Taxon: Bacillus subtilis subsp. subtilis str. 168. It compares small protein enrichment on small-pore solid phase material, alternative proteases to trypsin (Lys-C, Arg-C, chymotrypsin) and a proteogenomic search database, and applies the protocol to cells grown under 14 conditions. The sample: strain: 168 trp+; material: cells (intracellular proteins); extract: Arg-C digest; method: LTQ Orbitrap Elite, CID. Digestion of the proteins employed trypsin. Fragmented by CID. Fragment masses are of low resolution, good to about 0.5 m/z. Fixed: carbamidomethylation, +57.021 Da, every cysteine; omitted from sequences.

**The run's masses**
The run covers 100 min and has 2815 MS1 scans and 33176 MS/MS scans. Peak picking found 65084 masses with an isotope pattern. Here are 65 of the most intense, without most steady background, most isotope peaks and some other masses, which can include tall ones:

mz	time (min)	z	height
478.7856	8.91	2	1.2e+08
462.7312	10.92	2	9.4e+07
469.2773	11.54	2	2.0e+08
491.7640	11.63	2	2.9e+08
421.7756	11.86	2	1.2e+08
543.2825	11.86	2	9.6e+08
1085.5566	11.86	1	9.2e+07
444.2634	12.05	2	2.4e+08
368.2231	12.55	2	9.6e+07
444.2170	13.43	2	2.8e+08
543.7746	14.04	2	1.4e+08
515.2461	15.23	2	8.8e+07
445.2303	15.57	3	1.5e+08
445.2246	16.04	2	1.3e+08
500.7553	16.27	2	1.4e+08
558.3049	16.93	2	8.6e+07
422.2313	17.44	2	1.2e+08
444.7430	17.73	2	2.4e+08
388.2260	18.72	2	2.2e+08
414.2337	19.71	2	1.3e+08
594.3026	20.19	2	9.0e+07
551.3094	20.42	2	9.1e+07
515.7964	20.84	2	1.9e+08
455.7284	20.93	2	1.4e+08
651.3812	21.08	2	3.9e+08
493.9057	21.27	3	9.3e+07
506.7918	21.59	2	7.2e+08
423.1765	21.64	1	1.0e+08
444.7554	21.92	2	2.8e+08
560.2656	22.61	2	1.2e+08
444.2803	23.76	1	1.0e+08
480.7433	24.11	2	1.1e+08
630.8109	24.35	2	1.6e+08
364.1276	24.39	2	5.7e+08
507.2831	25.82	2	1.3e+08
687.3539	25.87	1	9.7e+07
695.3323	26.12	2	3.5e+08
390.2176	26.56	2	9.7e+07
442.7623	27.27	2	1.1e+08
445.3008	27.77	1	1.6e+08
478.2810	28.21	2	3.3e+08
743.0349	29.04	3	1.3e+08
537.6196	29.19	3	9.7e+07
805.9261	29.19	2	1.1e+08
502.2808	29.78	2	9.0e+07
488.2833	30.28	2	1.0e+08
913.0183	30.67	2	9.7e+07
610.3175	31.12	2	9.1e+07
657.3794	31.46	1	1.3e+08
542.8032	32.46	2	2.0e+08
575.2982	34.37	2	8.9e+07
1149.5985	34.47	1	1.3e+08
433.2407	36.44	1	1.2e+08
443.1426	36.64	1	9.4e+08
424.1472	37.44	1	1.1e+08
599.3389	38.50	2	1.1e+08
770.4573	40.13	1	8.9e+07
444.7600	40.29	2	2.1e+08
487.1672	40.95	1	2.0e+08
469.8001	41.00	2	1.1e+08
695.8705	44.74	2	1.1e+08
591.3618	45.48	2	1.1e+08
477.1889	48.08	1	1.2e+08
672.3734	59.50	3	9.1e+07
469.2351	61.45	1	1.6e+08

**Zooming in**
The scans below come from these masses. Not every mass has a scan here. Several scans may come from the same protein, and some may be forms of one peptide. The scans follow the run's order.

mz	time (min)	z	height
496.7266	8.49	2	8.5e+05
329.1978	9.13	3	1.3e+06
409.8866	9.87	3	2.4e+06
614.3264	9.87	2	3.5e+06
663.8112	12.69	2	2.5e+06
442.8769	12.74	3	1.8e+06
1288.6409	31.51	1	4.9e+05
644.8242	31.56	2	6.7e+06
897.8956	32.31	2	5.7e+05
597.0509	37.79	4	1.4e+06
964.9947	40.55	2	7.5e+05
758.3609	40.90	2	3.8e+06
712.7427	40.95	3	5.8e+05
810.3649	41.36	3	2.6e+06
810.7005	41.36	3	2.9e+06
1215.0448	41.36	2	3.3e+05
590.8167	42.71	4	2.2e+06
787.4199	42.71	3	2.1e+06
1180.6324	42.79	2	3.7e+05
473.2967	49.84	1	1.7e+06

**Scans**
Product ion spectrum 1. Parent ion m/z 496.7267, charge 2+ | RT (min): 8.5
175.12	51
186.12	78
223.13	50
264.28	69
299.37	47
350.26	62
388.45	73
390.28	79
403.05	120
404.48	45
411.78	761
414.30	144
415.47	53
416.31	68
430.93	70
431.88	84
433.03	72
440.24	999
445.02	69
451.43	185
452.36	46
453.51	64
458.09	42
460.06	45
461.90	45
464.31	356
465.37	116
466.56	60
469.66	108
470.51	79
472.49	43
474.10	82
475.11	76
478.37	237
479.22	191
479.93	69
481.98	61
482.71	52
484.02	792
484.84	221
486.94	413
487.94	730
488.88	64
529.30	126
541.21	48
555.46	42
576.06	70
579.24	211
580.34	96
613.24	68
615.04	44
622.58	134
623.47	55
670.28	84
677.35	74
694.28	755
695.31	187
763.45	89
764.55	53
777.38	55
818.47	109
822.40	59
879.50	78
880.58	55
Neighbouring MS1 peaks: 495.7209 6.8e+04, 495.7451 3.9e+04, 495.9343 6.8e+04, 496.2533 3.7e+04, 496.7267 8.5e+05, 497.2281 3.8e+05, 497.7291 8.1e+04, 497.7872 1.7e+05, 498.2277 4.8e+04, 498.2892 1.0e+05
Leading candidate: LGKDDCER, near certain
Source protein: Adenylate kinase (adk, P16304)
Interpreted peaks: 175.12 -> y1; 464.31 -> y3; 579.24 -> y4; 694.28 -> y5; 822.40 -> y6; 411.78 -> y6++; 879.50 -> y7; 440.24 -> y7++; 299.37 -> b3; 414.30 -> b4; 529.30 -> b5; 818.47 -> b7; 677.35 -> y5-NH3; 487.94 -> prec-H2O++; 415.47 -> b4 iso1; 465.37 -> y3 iso1; 580.34 -> y4 iso1; 695.31 -> y5 iso1; 880.58 -> y7 iso1

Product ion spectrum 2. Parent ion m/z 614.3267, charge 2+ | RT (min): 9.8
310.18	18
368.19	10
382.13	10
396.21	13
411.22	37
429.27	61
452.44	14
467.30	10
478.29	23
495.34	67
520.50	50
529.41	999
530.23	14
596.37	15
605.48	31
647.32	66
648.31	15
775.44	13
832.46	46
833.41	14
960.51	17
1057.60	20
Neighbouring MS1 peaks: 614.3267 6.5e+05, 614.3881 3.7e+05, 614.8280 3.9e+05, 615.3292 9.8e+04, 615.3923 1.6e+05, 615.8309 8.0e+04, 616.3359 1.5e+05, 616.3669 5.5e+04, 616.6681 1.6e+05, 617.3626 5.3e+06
Leading candidate: GLPGAGKGTQGER, near certain
Source protein: Adenylate kinase (adk, P16304)
Interpreted peaks: 647.32 -> y6; 832.46 -> y8; 529.41 -> y11++; 396.21 -> b5; 520.50 -> y11-H2O++; 605.48 -> prec-H2O++; 648.31 -> y6 iso1; 833.41 -> y8 iso1

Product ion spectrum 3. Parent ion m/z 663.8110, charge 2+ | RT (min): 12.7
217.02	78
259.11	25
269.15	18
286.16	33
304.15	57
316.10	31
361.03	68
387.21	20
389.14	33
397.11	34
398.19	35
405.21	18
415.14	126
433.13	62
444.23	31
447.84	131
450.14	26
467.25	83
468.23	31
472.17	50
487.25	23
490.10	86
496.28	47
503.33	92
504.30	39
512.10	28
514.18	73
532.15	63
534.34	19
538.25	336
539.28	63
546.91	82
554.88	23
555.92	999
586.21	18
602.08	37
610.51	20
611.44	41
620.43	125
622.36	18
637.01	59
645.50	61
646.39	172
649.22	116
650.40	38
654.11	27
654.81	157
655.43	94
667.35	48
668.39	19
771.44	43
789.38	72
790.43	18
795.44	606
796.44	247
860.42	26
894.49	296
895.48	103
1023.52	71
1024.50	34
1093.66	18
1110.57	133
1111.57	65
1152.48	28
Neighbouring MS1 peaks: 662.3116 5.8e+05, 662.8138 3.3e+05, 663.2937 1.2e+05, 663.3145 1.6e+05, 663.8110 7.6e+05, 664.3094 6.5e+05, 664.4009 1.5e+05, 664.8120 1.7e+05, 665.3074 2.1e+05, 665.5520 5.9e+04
Leading candidate: SESEVKEAYER, near certain
Source protein: Pyruvate carboxylase (pyc, Q9KWU4)
Interpreted peaks: 467.25 -> y3; 538.25 -> y4; 667.35 -> y5; 795.44 -> y6; 398.19 -> y6++; 894.49 -> y7; 447.84 -> y7++; 1110.57 -> y9; 555.92 -> y9++; 620.43 -> y10++; 217.02 -> b2; 433.13 -> b4; 532.15 -> b5; 789.38 -> b7; 860.42 -> b8; 1152.48 -> b10; 450.14 -> y3-NH3; 649.22 -> y5-H2O; 546.91 -> y9-H2O++; 415.14 -> b4-H2O; 514.18 -> b5-H2O; 771.44 -> b7-H2O; 405.21 -> a4; 503.33 -> y8-H2O++ or b9-H2O++; 654.81 -> prec-H2O++; 468.23 -> y3 iso1; 539.28 -> y4 iso1; 650.40 -> y5-H2O iso1; 668.39 -> y5 iso1; 790.43 -> b7 iso1; 796.44 -> y6 iso1; 895.48 -> y7 iso1; 1111.57 -> y9 iso1

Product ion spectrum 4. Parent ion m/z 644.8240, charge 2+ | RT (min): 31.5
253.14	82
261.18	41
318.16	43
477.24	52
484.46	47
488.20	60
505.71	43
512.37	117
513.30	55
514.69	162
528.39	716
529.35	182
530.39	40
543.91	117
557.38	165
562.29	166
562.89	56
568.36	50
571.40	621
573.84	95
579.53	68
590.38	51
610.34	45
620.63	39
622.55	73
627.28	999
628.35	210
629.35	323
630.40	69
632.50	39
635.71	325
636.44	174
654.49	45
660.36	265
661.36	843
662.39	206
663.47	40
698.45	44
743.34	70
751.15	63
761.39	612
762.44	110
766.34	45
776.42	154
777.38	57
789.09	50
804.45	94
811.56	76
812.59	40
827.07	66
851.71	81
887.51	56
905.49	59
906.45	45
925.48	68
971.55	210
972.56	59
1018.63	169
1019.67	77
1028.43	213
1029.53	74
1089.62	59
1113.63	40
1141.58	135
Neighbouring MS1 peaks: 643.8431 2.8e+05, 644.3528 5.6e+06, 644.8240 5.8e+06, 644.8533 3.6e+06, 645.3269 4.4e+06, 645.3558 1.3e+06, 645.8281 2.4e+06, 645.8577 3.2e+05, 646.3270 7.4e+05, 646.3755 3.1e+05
Leading candidate: AAMKEETPLGLE, near certain
Source protein: Adenylate kinase (adk, P16304)
Interpreted peaks: 261.18 -> y2; 318.16 -> y3; 528.39 -> y5; 629.35 -> y6; 887.51 -> y8; 573.84 -> y10++; 660.36 -> b6; 761.39 -> b7; 971.55 -> b9; 1028.43 -> b10; 1141.58 -> b11; 571.40 -> b11++; 743.34 -> b7-H2O; 1113.63 -> a11; 635.71 -> prec-H2O++; 529.35 -> y5 iso1; 630.40 -> y6 iso1; 762.44 -> b7 iso1; 972.56 -> b9 iso1; 1029.53 -> b10 iso1

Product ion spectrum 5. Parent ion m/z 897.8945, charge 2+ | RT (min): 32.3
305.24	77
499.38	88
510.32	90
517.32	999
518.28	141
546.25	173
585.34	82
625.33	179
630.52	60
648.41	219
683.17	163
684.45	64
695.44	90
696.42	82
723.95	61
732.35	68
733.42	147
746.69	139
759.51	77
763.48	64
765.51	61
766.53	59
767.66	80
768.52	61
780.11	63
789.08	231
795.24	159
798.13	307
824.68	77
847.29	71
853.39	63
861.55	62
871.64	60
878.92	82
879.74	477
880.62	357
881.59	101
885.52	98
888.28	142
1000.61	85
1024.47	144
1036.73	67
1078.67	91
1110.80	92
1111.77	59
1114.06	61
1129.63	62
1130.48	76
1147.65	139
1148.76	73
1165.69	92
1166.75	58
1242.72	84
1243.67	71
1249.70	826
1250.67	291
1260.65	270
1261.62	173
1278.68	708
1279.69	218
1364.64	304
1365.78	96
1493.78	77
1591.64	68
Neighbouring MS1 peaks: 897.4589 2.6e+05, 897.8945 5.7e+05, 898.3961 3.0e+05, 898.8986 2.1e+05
Leading candidate: VTTEDPQNDFMPDTGK, near certain
Source protein: Pyruvate carboxylase (pyc, Q9KWU4)
Interpreted peaks: 305.24 -> y3; 517.32 -> y5; 648.41 -> y6; 795.24 -> y7; 1024.47 -> y9; 1249.70 -> y11; 1364.64 -> y12; 683.17 -> y12++; 1493.78 -> y13; 798.13 -> y14++; 546.25 -> b5; 885.52 -> b8; 1000.61 -> b9; 1147.65 -> b10; 1278.68 -> b11; 1591.64 -> b14; 499.38 -> y5-H2O; 630.52 -> y6-H2O; 789.08 -> y14-H2O++; 1129.63 -> b10-H2O; 1130.48 -> b10-NH3; 1260.65 -> b11-H2O; 625.33 -> b6-H2O or y11++; 1148.76 -> b10 iso1; 1250.67 -> y11 iso1; 1279.69 -> b11 iso1; 1365.78 -> y12 iso1

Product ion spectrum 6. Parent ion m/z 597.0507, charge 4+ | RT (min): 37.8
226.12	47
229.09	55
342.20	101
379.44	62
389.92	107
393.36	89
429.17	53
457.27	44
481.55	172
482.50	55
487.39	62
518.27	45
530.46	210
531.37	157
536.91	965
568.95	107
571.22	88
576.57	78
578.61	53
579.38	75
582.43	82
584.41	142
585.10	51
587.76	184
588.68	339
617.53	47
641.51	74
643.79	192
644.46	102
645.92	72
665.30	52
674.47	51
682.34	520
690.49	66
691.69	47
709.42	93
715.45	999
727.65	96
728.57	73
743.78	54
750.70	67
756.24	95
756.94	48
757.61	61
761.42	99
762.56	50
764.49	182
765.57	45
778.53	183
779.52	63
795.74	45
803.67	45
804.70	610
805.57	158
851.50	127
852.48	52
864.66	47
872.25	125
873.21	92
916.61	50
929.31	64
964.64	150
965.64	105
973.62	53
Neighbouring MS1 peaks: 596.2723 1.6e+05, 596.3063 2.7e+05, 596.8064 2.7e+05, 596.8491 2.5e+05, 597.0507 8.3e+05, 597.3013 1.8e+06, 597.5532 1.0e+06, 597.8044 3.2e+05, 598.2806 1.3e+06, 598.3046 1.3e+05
Leading candidate: NKVDAIHPGYGFLSENIHFAR, very likely
Source protein: Pyruvate carboxylase (pyc, Q9KWU4)
Interpreted peaks: 393.36 -> y3; 530.46 -> y4; 757.61 -> y6; 973.62 -> y8; 617.53 -> y10++; 645.92 -> y11++; 727.65 -> y12++; 756.24 -> y13++; 804.70 -> y14++; 536.91 -> y14+++; 682.34 -> y18+++; 715.45 -> y19+++; 342.20 -> b3; 457.27 -> b4; 641.51 -> b6; 778.53 -> b7; 389.92 -> b7++; 872.25 -> b16++; 761.42 -> b7-NH3; 762.56 -> b7-NH3 iso1; 779.52 -> b7 iso1

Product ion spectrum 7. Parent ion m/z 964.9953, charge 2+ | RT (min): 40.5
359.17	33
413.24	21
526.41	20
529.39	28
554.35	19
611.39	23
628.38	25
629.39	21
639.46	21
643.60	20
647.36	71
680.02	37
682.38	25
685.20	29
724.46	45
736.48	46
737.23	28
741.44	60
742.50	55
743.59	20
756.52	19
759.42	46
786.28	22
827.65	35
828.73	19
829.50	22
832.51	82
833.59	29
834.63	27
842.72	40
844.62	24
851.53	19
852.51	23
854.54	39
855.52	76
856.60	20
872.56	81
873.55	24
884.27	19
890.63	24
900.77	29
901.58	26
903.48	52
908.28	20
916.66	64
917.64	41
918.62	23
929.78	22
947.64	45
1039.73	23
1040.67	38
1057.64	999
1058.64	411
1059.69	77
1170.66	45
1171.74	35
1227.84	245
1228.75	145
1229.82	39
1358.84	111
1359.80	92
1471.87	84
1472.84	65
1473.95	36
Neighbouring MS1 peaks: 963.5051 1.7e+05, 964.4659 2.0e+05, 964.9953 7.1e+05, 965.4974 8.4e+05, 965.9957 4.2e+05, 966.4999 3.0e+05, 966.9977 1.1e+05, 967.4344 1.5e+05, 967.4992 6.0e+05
Against scan 2, this peptide measures about 701.34 Da heavier. The peaks in common include that scan's y6, y8 and y11++.
Leading candidate: MNLVLMGLPGAGKGTQGER, near certain
Source protein: Adenylate kinase (adk, P16304)
Interpreted peaks: 647.36 -> y6; 832.51 -> y8; 903.48 -> y9; 1057.64 -> y11; 529.39 -> y11++; 1170.66 -> y12; 1227.84 -> y13; 1358.84 -> y14; 680.02 -> y14++; 1471.87 -> y15; 736.48 -> y15++; 842.72 -> y17++; 359.17 -> b3; 759.42 -> b7; 872.56 -> b8; 1040.67 -> y11-NH3; 554.35 -> b5-NH3; 741.44 -> b7-H2O; 854.54 -> b8-H2O; 855.52 -> b8-NH3; 844.62 -> a8; 833.59 -> y8 iso1; 856.60 -> b8-NH3 iso1; 873.55 -> b8 iso1; 1058.64 -> y11 iso1; 1171.74 -> y12 iso1; 1228.75 -> y13 iso1; 1359.80 -> y14 iso1; 1472.84 -> y15 iso1

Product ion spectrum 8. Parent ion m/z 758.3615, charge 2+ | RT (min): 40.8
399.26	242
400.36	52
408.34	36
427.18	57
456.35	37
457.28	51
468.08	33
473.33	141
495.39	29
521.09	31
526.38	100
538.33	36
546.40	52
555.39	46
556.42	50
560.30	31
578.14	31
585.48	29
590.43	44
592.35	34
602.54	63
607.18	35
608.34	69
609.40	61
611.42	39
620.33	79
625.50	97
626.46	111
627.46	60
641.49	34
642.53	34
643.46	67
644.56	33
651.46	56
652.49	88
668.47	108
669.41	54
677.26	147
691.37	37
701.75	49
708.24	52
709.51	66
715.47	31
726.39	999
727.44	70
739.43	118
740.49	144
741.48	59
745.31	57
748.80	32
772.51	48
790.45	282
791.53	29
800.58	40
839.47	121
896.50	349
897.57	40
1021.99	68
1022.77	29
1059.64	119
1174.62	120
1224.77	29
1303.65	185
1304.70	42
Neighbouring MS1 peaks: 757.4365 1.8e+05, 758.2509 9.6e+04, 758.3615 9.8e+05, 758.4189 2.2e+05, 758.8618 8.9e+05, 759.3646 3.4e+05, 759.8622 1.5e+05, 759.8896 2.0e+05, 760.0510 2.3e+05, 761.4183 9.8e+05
Leading candidate: IVEDYGIPHISTGD, near certain
Source protein: Adenylate kinase (adk, P16304)
Interpreted peaks: 726.39 -> y7; 839.47 -> y8; 896.50 -> y9; 1059.64 -> y10; 1174.62 -> y11; 1303.65 -> y12; 652.49 -> y12++; 457.28 -> b4; 620.33 -> b5; 677.26 -> b6; 790.45 -> b7; 1224.77 -> b11; 611.42 -> y6-H2O; 772.51 -> b7-H2O; 592.35 -> a5; 727.44 -> y7 iso1; 791.53 -> b7 iso1; 897.57 -> y9 iso1; 1304.70 -> y12 iso1

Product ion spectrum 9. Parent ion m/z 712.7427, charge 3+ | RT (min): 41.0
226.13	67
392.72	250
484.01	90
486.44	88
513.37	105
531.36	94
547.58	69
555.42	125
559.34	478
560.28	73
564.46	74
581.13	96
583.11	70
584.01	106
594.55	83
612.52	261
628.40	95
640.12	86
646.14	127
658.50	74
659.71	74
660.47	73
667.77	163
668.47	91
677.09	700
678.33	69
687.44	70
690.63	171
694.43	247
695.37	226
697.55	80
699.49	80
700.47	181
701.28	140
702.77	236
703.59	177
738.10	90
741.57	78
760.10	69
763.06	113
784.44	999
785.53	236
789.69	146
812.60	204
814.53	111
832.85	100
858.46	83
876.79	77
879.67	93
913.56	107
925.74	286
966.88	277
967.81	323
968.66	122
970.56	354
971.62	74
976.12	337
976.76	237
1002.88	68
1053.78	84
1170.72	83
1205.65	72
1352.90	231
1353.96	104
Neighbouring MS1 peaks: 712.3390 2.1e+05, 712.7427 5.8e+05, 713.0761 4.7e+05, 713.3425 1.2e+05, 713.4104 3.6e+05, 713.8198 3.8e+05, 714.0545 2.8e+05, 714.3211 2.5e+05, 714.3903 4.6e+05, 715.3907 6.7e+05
Leading candidate: GKTLIVKLISIGEPQPDATR, very likely
Source protein: Pyruvate carboxylase (pyc, Q9KWU4)
Interpreted peaks: 559.34 -> y5; 687.44 -> y6; 784.44 -> y7; 392.72 -> y7++; 913.56 -> y8; 970.56 -> y9; 1170.72 -> y11; 763.06 -> y14++; 812.60 -> y15++; 925.74 -> y17++; 976.12 -> y18++; 513.37 -> b5; 966.88 -> b9; 1053.78 -> b10; 584.01 -> b11++; 1352.90 -> b13; 677.09 -> b13++; 789.69 -> b15++; 594.55 -> b6-H2O; 484.01 -> b9++ or b14+++; 612.52 -> b6 or b12++; 560.28 -> y5 iso1; 785.53 -> y7 iso1; 971.62 -> y9 iso1; 1353.96 -> b13 iso1

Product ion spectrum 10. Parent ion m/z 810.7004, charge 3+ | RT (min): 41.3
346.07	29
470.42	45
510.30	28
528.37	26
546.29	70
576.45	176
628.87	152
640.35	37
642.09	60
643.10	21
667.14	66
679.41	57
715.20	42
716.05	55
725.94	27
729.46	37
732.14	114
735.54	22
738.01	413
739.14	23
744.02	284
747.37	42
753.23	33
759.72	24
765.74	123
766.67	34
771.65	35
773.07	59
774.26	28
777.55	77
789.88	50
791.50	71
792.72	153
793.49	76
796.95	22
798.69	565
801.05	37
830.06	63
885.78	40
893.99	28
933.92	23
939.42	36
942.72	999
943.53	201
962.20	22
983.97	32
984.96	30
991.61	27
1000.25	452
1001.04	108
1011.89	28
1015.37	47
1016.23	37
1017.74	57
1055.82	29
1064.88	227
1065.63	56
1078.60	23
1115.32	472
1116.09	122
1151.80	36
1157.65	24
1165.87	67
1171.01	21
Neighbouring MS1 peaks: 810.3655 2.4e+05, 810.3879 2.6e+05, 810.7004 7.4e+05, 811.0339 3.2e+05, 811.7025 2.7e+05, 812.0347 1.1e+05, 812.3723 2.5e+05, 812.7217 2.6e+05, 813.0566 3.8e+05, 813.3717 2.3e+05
Leading candidate: VTTEDPQN(deam)DFMPDTGKIMAYR, toss-up; alternatively VTTEDPQ(deam)NDFMPDTGKIMAYR, toss-up
Source protein: Pyruvate carboxylase (pyc, Q9KWU4)
Interpreted peaks for the first candidate: 939.42 -> y8; 576.45 -> y10++; 773.07 -> y13++; 942.72 -> y16++; 1000.25 -> y17++; 1064.88 -> y18++; 1115.32 -> y19++; 744.02 -> y19+++; 546.29 -> b5

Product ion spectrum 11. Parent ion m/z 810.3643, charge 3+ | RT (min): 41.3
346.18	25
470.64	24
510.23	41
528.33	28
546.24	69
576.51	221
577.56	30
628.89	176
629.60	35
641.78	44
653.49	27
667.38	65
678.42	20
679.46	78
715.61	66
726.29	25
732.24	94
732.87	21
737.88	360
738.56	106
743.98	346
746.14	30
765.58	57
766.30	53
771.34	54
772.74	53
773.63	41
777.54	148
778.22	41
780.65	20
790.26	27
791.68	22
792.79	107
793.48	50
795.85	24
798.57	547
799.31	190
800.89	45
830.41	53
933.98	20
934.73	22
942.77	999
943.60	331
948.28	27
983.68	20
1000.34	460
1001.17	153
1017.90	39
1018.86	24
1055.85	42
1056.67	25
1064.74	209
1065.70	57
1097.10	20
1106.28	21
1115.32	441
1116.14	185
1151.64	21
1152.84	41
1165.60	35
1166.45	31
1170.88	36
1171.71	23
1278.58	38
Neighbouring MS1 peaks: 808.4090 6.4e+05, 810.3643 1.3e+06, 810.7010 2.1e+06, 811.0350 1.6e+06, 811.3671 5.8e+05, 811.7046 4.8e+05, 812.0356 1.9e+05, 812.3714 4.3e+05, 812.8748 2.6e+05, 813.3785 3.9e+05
Against scan 5, this peptide measures about 634.30 Da heavier. The peaks in common include that scan's b5 and b11. Moved by the same mass, divided by the ion's charge: that scan's y5 to 1151.64 (y10 here), y14++ to 1115.32 (y19++ here).
Leading candidate: VTTEDPQNDFMPDTGKIMAYR, very likely
Source protein: Pyruvate carboxylase (pyc, Q9KWU4)
Interpreted peaks: 653.49 -> y5; 1151.64 -> y10; 576.51 -> y10++; 641.78 -> y11++; 715.61 -> y12++; 942.77 -> y16++; 628.89 -> y16+++; 1064.74 -> y18++; 1115.32 -> y19++; 743.98 -> y19+++; 1165.60 -> y20++; 777.54 -> y20+++; 546.24 -> b5; 771.34 -> b7; 1278.58 -> b11; 1000.34 -> b9 or y17++

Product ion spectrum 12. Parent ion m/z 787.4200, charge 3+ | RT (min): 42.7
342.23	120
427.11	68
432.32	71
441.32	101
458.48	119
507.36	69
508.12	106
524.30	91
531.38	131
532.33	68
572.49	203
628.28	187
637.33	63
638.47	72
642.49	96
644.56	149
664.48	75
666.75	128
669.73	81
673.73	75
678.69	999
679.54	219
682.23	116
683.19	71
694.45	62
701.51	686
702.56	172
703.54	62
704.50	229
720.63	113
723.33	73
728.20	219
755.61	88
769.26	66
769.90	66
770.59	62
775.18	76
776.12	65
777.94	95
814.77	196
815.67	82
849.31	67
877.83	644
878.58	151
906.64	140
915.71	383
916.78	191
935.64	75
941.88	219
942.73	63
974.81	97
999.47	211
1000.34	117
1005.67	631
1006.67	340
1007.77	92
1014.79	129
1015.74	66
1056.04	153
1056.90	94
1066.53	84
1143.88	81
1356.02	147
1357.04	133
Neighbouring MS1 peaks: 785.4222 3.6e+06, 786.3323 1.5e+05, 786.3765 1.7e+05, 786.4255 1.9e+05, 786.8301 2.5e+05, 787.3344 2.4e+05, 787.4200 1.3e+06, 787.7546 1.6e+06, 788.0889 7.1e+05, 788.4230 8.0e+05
Leading candidate: SYIDKGELVPDEVTIGIVKER, near certain
Source protein: Adenylate kinase (adk, P16304)
Interpreted peaks: 432.32 -> y3; 531.38 -> y4; 644.56 -> y5; 701.51 -> y6; 814.77 -> y7; 915.71 -> y8; 458.48 -> y8++; 1014.79 -> y9; 508.12 -> y9++; 1143.88 -> y10; 572.49 -> y10++; 1356.02 -> y12; 678.69 -> y12++; 728.20 -> y13++; 849.31 -> y15++; 877.83 -> y16++; 941.88 -> y17++; 628.28 -> y17+++; 999.47 -> y18++; 666.75 -> y18+++; 1056.04 -> y19++; 704.50 -> y19+++; 664.48 -> b6; 906.64 -> b8; 1005.67 -> b9; 669.73 -> y12-H2O++; 702.56 -> y6 iso1; 815.67 -> y7 iso1; 916.78 -> y8 iso1; 1006.67 -> b9 iso1; 1015.74 -> y9 iso1; 1357.04 -> y12 iso1

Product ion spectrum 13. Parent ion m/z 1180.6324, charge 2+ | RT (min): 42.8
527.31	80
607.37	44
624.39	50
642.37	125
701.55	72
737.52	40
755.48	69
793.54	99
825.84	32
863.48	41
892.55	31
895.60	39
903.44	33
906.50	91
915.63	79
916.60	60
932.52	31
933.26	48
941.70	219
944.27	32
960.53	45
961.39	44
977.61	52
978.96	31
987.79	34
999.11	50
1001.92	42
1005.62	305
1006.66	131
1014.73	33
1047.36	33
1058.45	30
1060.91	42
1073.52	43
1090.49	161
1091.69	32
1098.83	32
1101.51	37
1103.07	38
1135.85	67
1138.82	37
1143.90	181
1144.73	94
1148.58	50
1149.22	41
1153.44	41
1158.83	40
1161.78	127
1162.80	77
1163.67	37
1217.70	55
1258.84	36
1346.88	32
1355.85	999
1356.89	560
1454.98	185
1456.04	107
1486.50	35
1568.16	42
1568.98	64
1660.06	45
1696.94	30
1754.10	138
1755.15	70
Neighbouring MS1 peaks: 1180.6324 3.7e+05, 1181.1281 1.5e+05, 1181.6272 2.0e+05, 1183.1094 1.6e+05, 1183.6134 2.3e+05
Same neutral mass as scan 12, at another charge and at about the same time. Shared peaks include scan 12's b9, y6, y8, y9, y10, y12, y17++ and y18++.
Leading candidate: SYIDKGELVPDEVTIGIVKER, near certain
Source protein: Adenylate kinase (adk, P16304)
Interpreted peaks: 701.55 -> y6; 915.63 -> y8; 1014.73 -> y9; 1143.90 -> y10; 1258.84 -> y11; 1355.85 -> y12; 1454.98 -> y13; 1754.10 -> y16; 941.70 -> y17++; 999.11 -> y18++; 607.37 -> b5; 793.54 -> b7; 906.50 -> b8; 1005.62 -> b9; 1217.70 -> b11; 1346.88 -> b12; 1660.06 -> b15; 977.61 -> a9; 1006.66 -> b9 iso1; 1144.73 -> y10 iso1; 1356.89 -> y12 iso1; 1456.04 -> y13 iso1; 1755.15 -> y16 iso1

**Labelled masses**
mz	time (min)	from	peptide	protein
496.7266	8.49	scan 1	LGKDDCER	adk
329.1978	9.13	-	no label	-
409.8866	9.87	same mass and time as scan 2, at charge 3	GLPGAGKGTQGER	adk
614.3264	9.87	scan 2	GLPGAGKGTQGER	adk
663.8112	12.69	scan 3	SESEVKEAYER	pyc
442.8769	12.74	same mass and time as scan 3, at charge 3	SESEVKEAYER	pyc
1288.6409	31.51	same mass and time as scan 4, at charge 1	AAMKEETPLGLE	adk
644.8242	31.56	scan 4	AAMKEETPLGLE	adk
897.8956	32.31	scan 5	VTTEDPQNDFMPDTGK	pyc
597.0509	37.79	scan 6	NKVDAIHPGYGFLSENIHFAR	pyc
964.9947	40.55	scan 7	MNLVLMGLPGAGKGTQGER	adk
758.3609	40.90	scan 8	IVEDYGIPHISTGD	adk
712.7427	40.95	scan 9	GKTLIVKLISIGEPQPDATR	pyc
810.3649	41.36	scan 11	VTTEDPQNDFMPDTGKIMAYR	pyc
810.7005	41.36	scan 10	VTTEDPQN(deam)DFMPDTGKIMAYR (site uncertain)	pyc
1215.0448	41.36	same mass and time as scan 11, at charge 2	VTTEDPQNDFMPDTGKIMAYR	pyc
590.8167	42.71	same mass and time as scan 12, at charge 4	SYIDKGELVPDEVTIGIVKER	adk
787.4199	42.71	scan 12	SYIDKGELVPDEVTIGIVKER	adk
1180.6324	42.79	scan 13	SYIDKGELVPDEVTIGIVKER	adk
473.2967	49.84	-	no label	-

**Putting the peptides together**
- Scans 1, 2, 4, 7, 8, 12 and 13: 6 peptides of Adenylate kinase (adk, P16304). These scans cover residues 1-33, 37-48 and 51-79 of its 217 residues.
- Scans 3, 5, 6, 9, 10 and 11: 5 peptides of Pyruvate carboxylase (pyc, Q9KWU4). These scans cover residues 78-98, 178-188, 349-369 and 1023-1042 of its 1148 residues.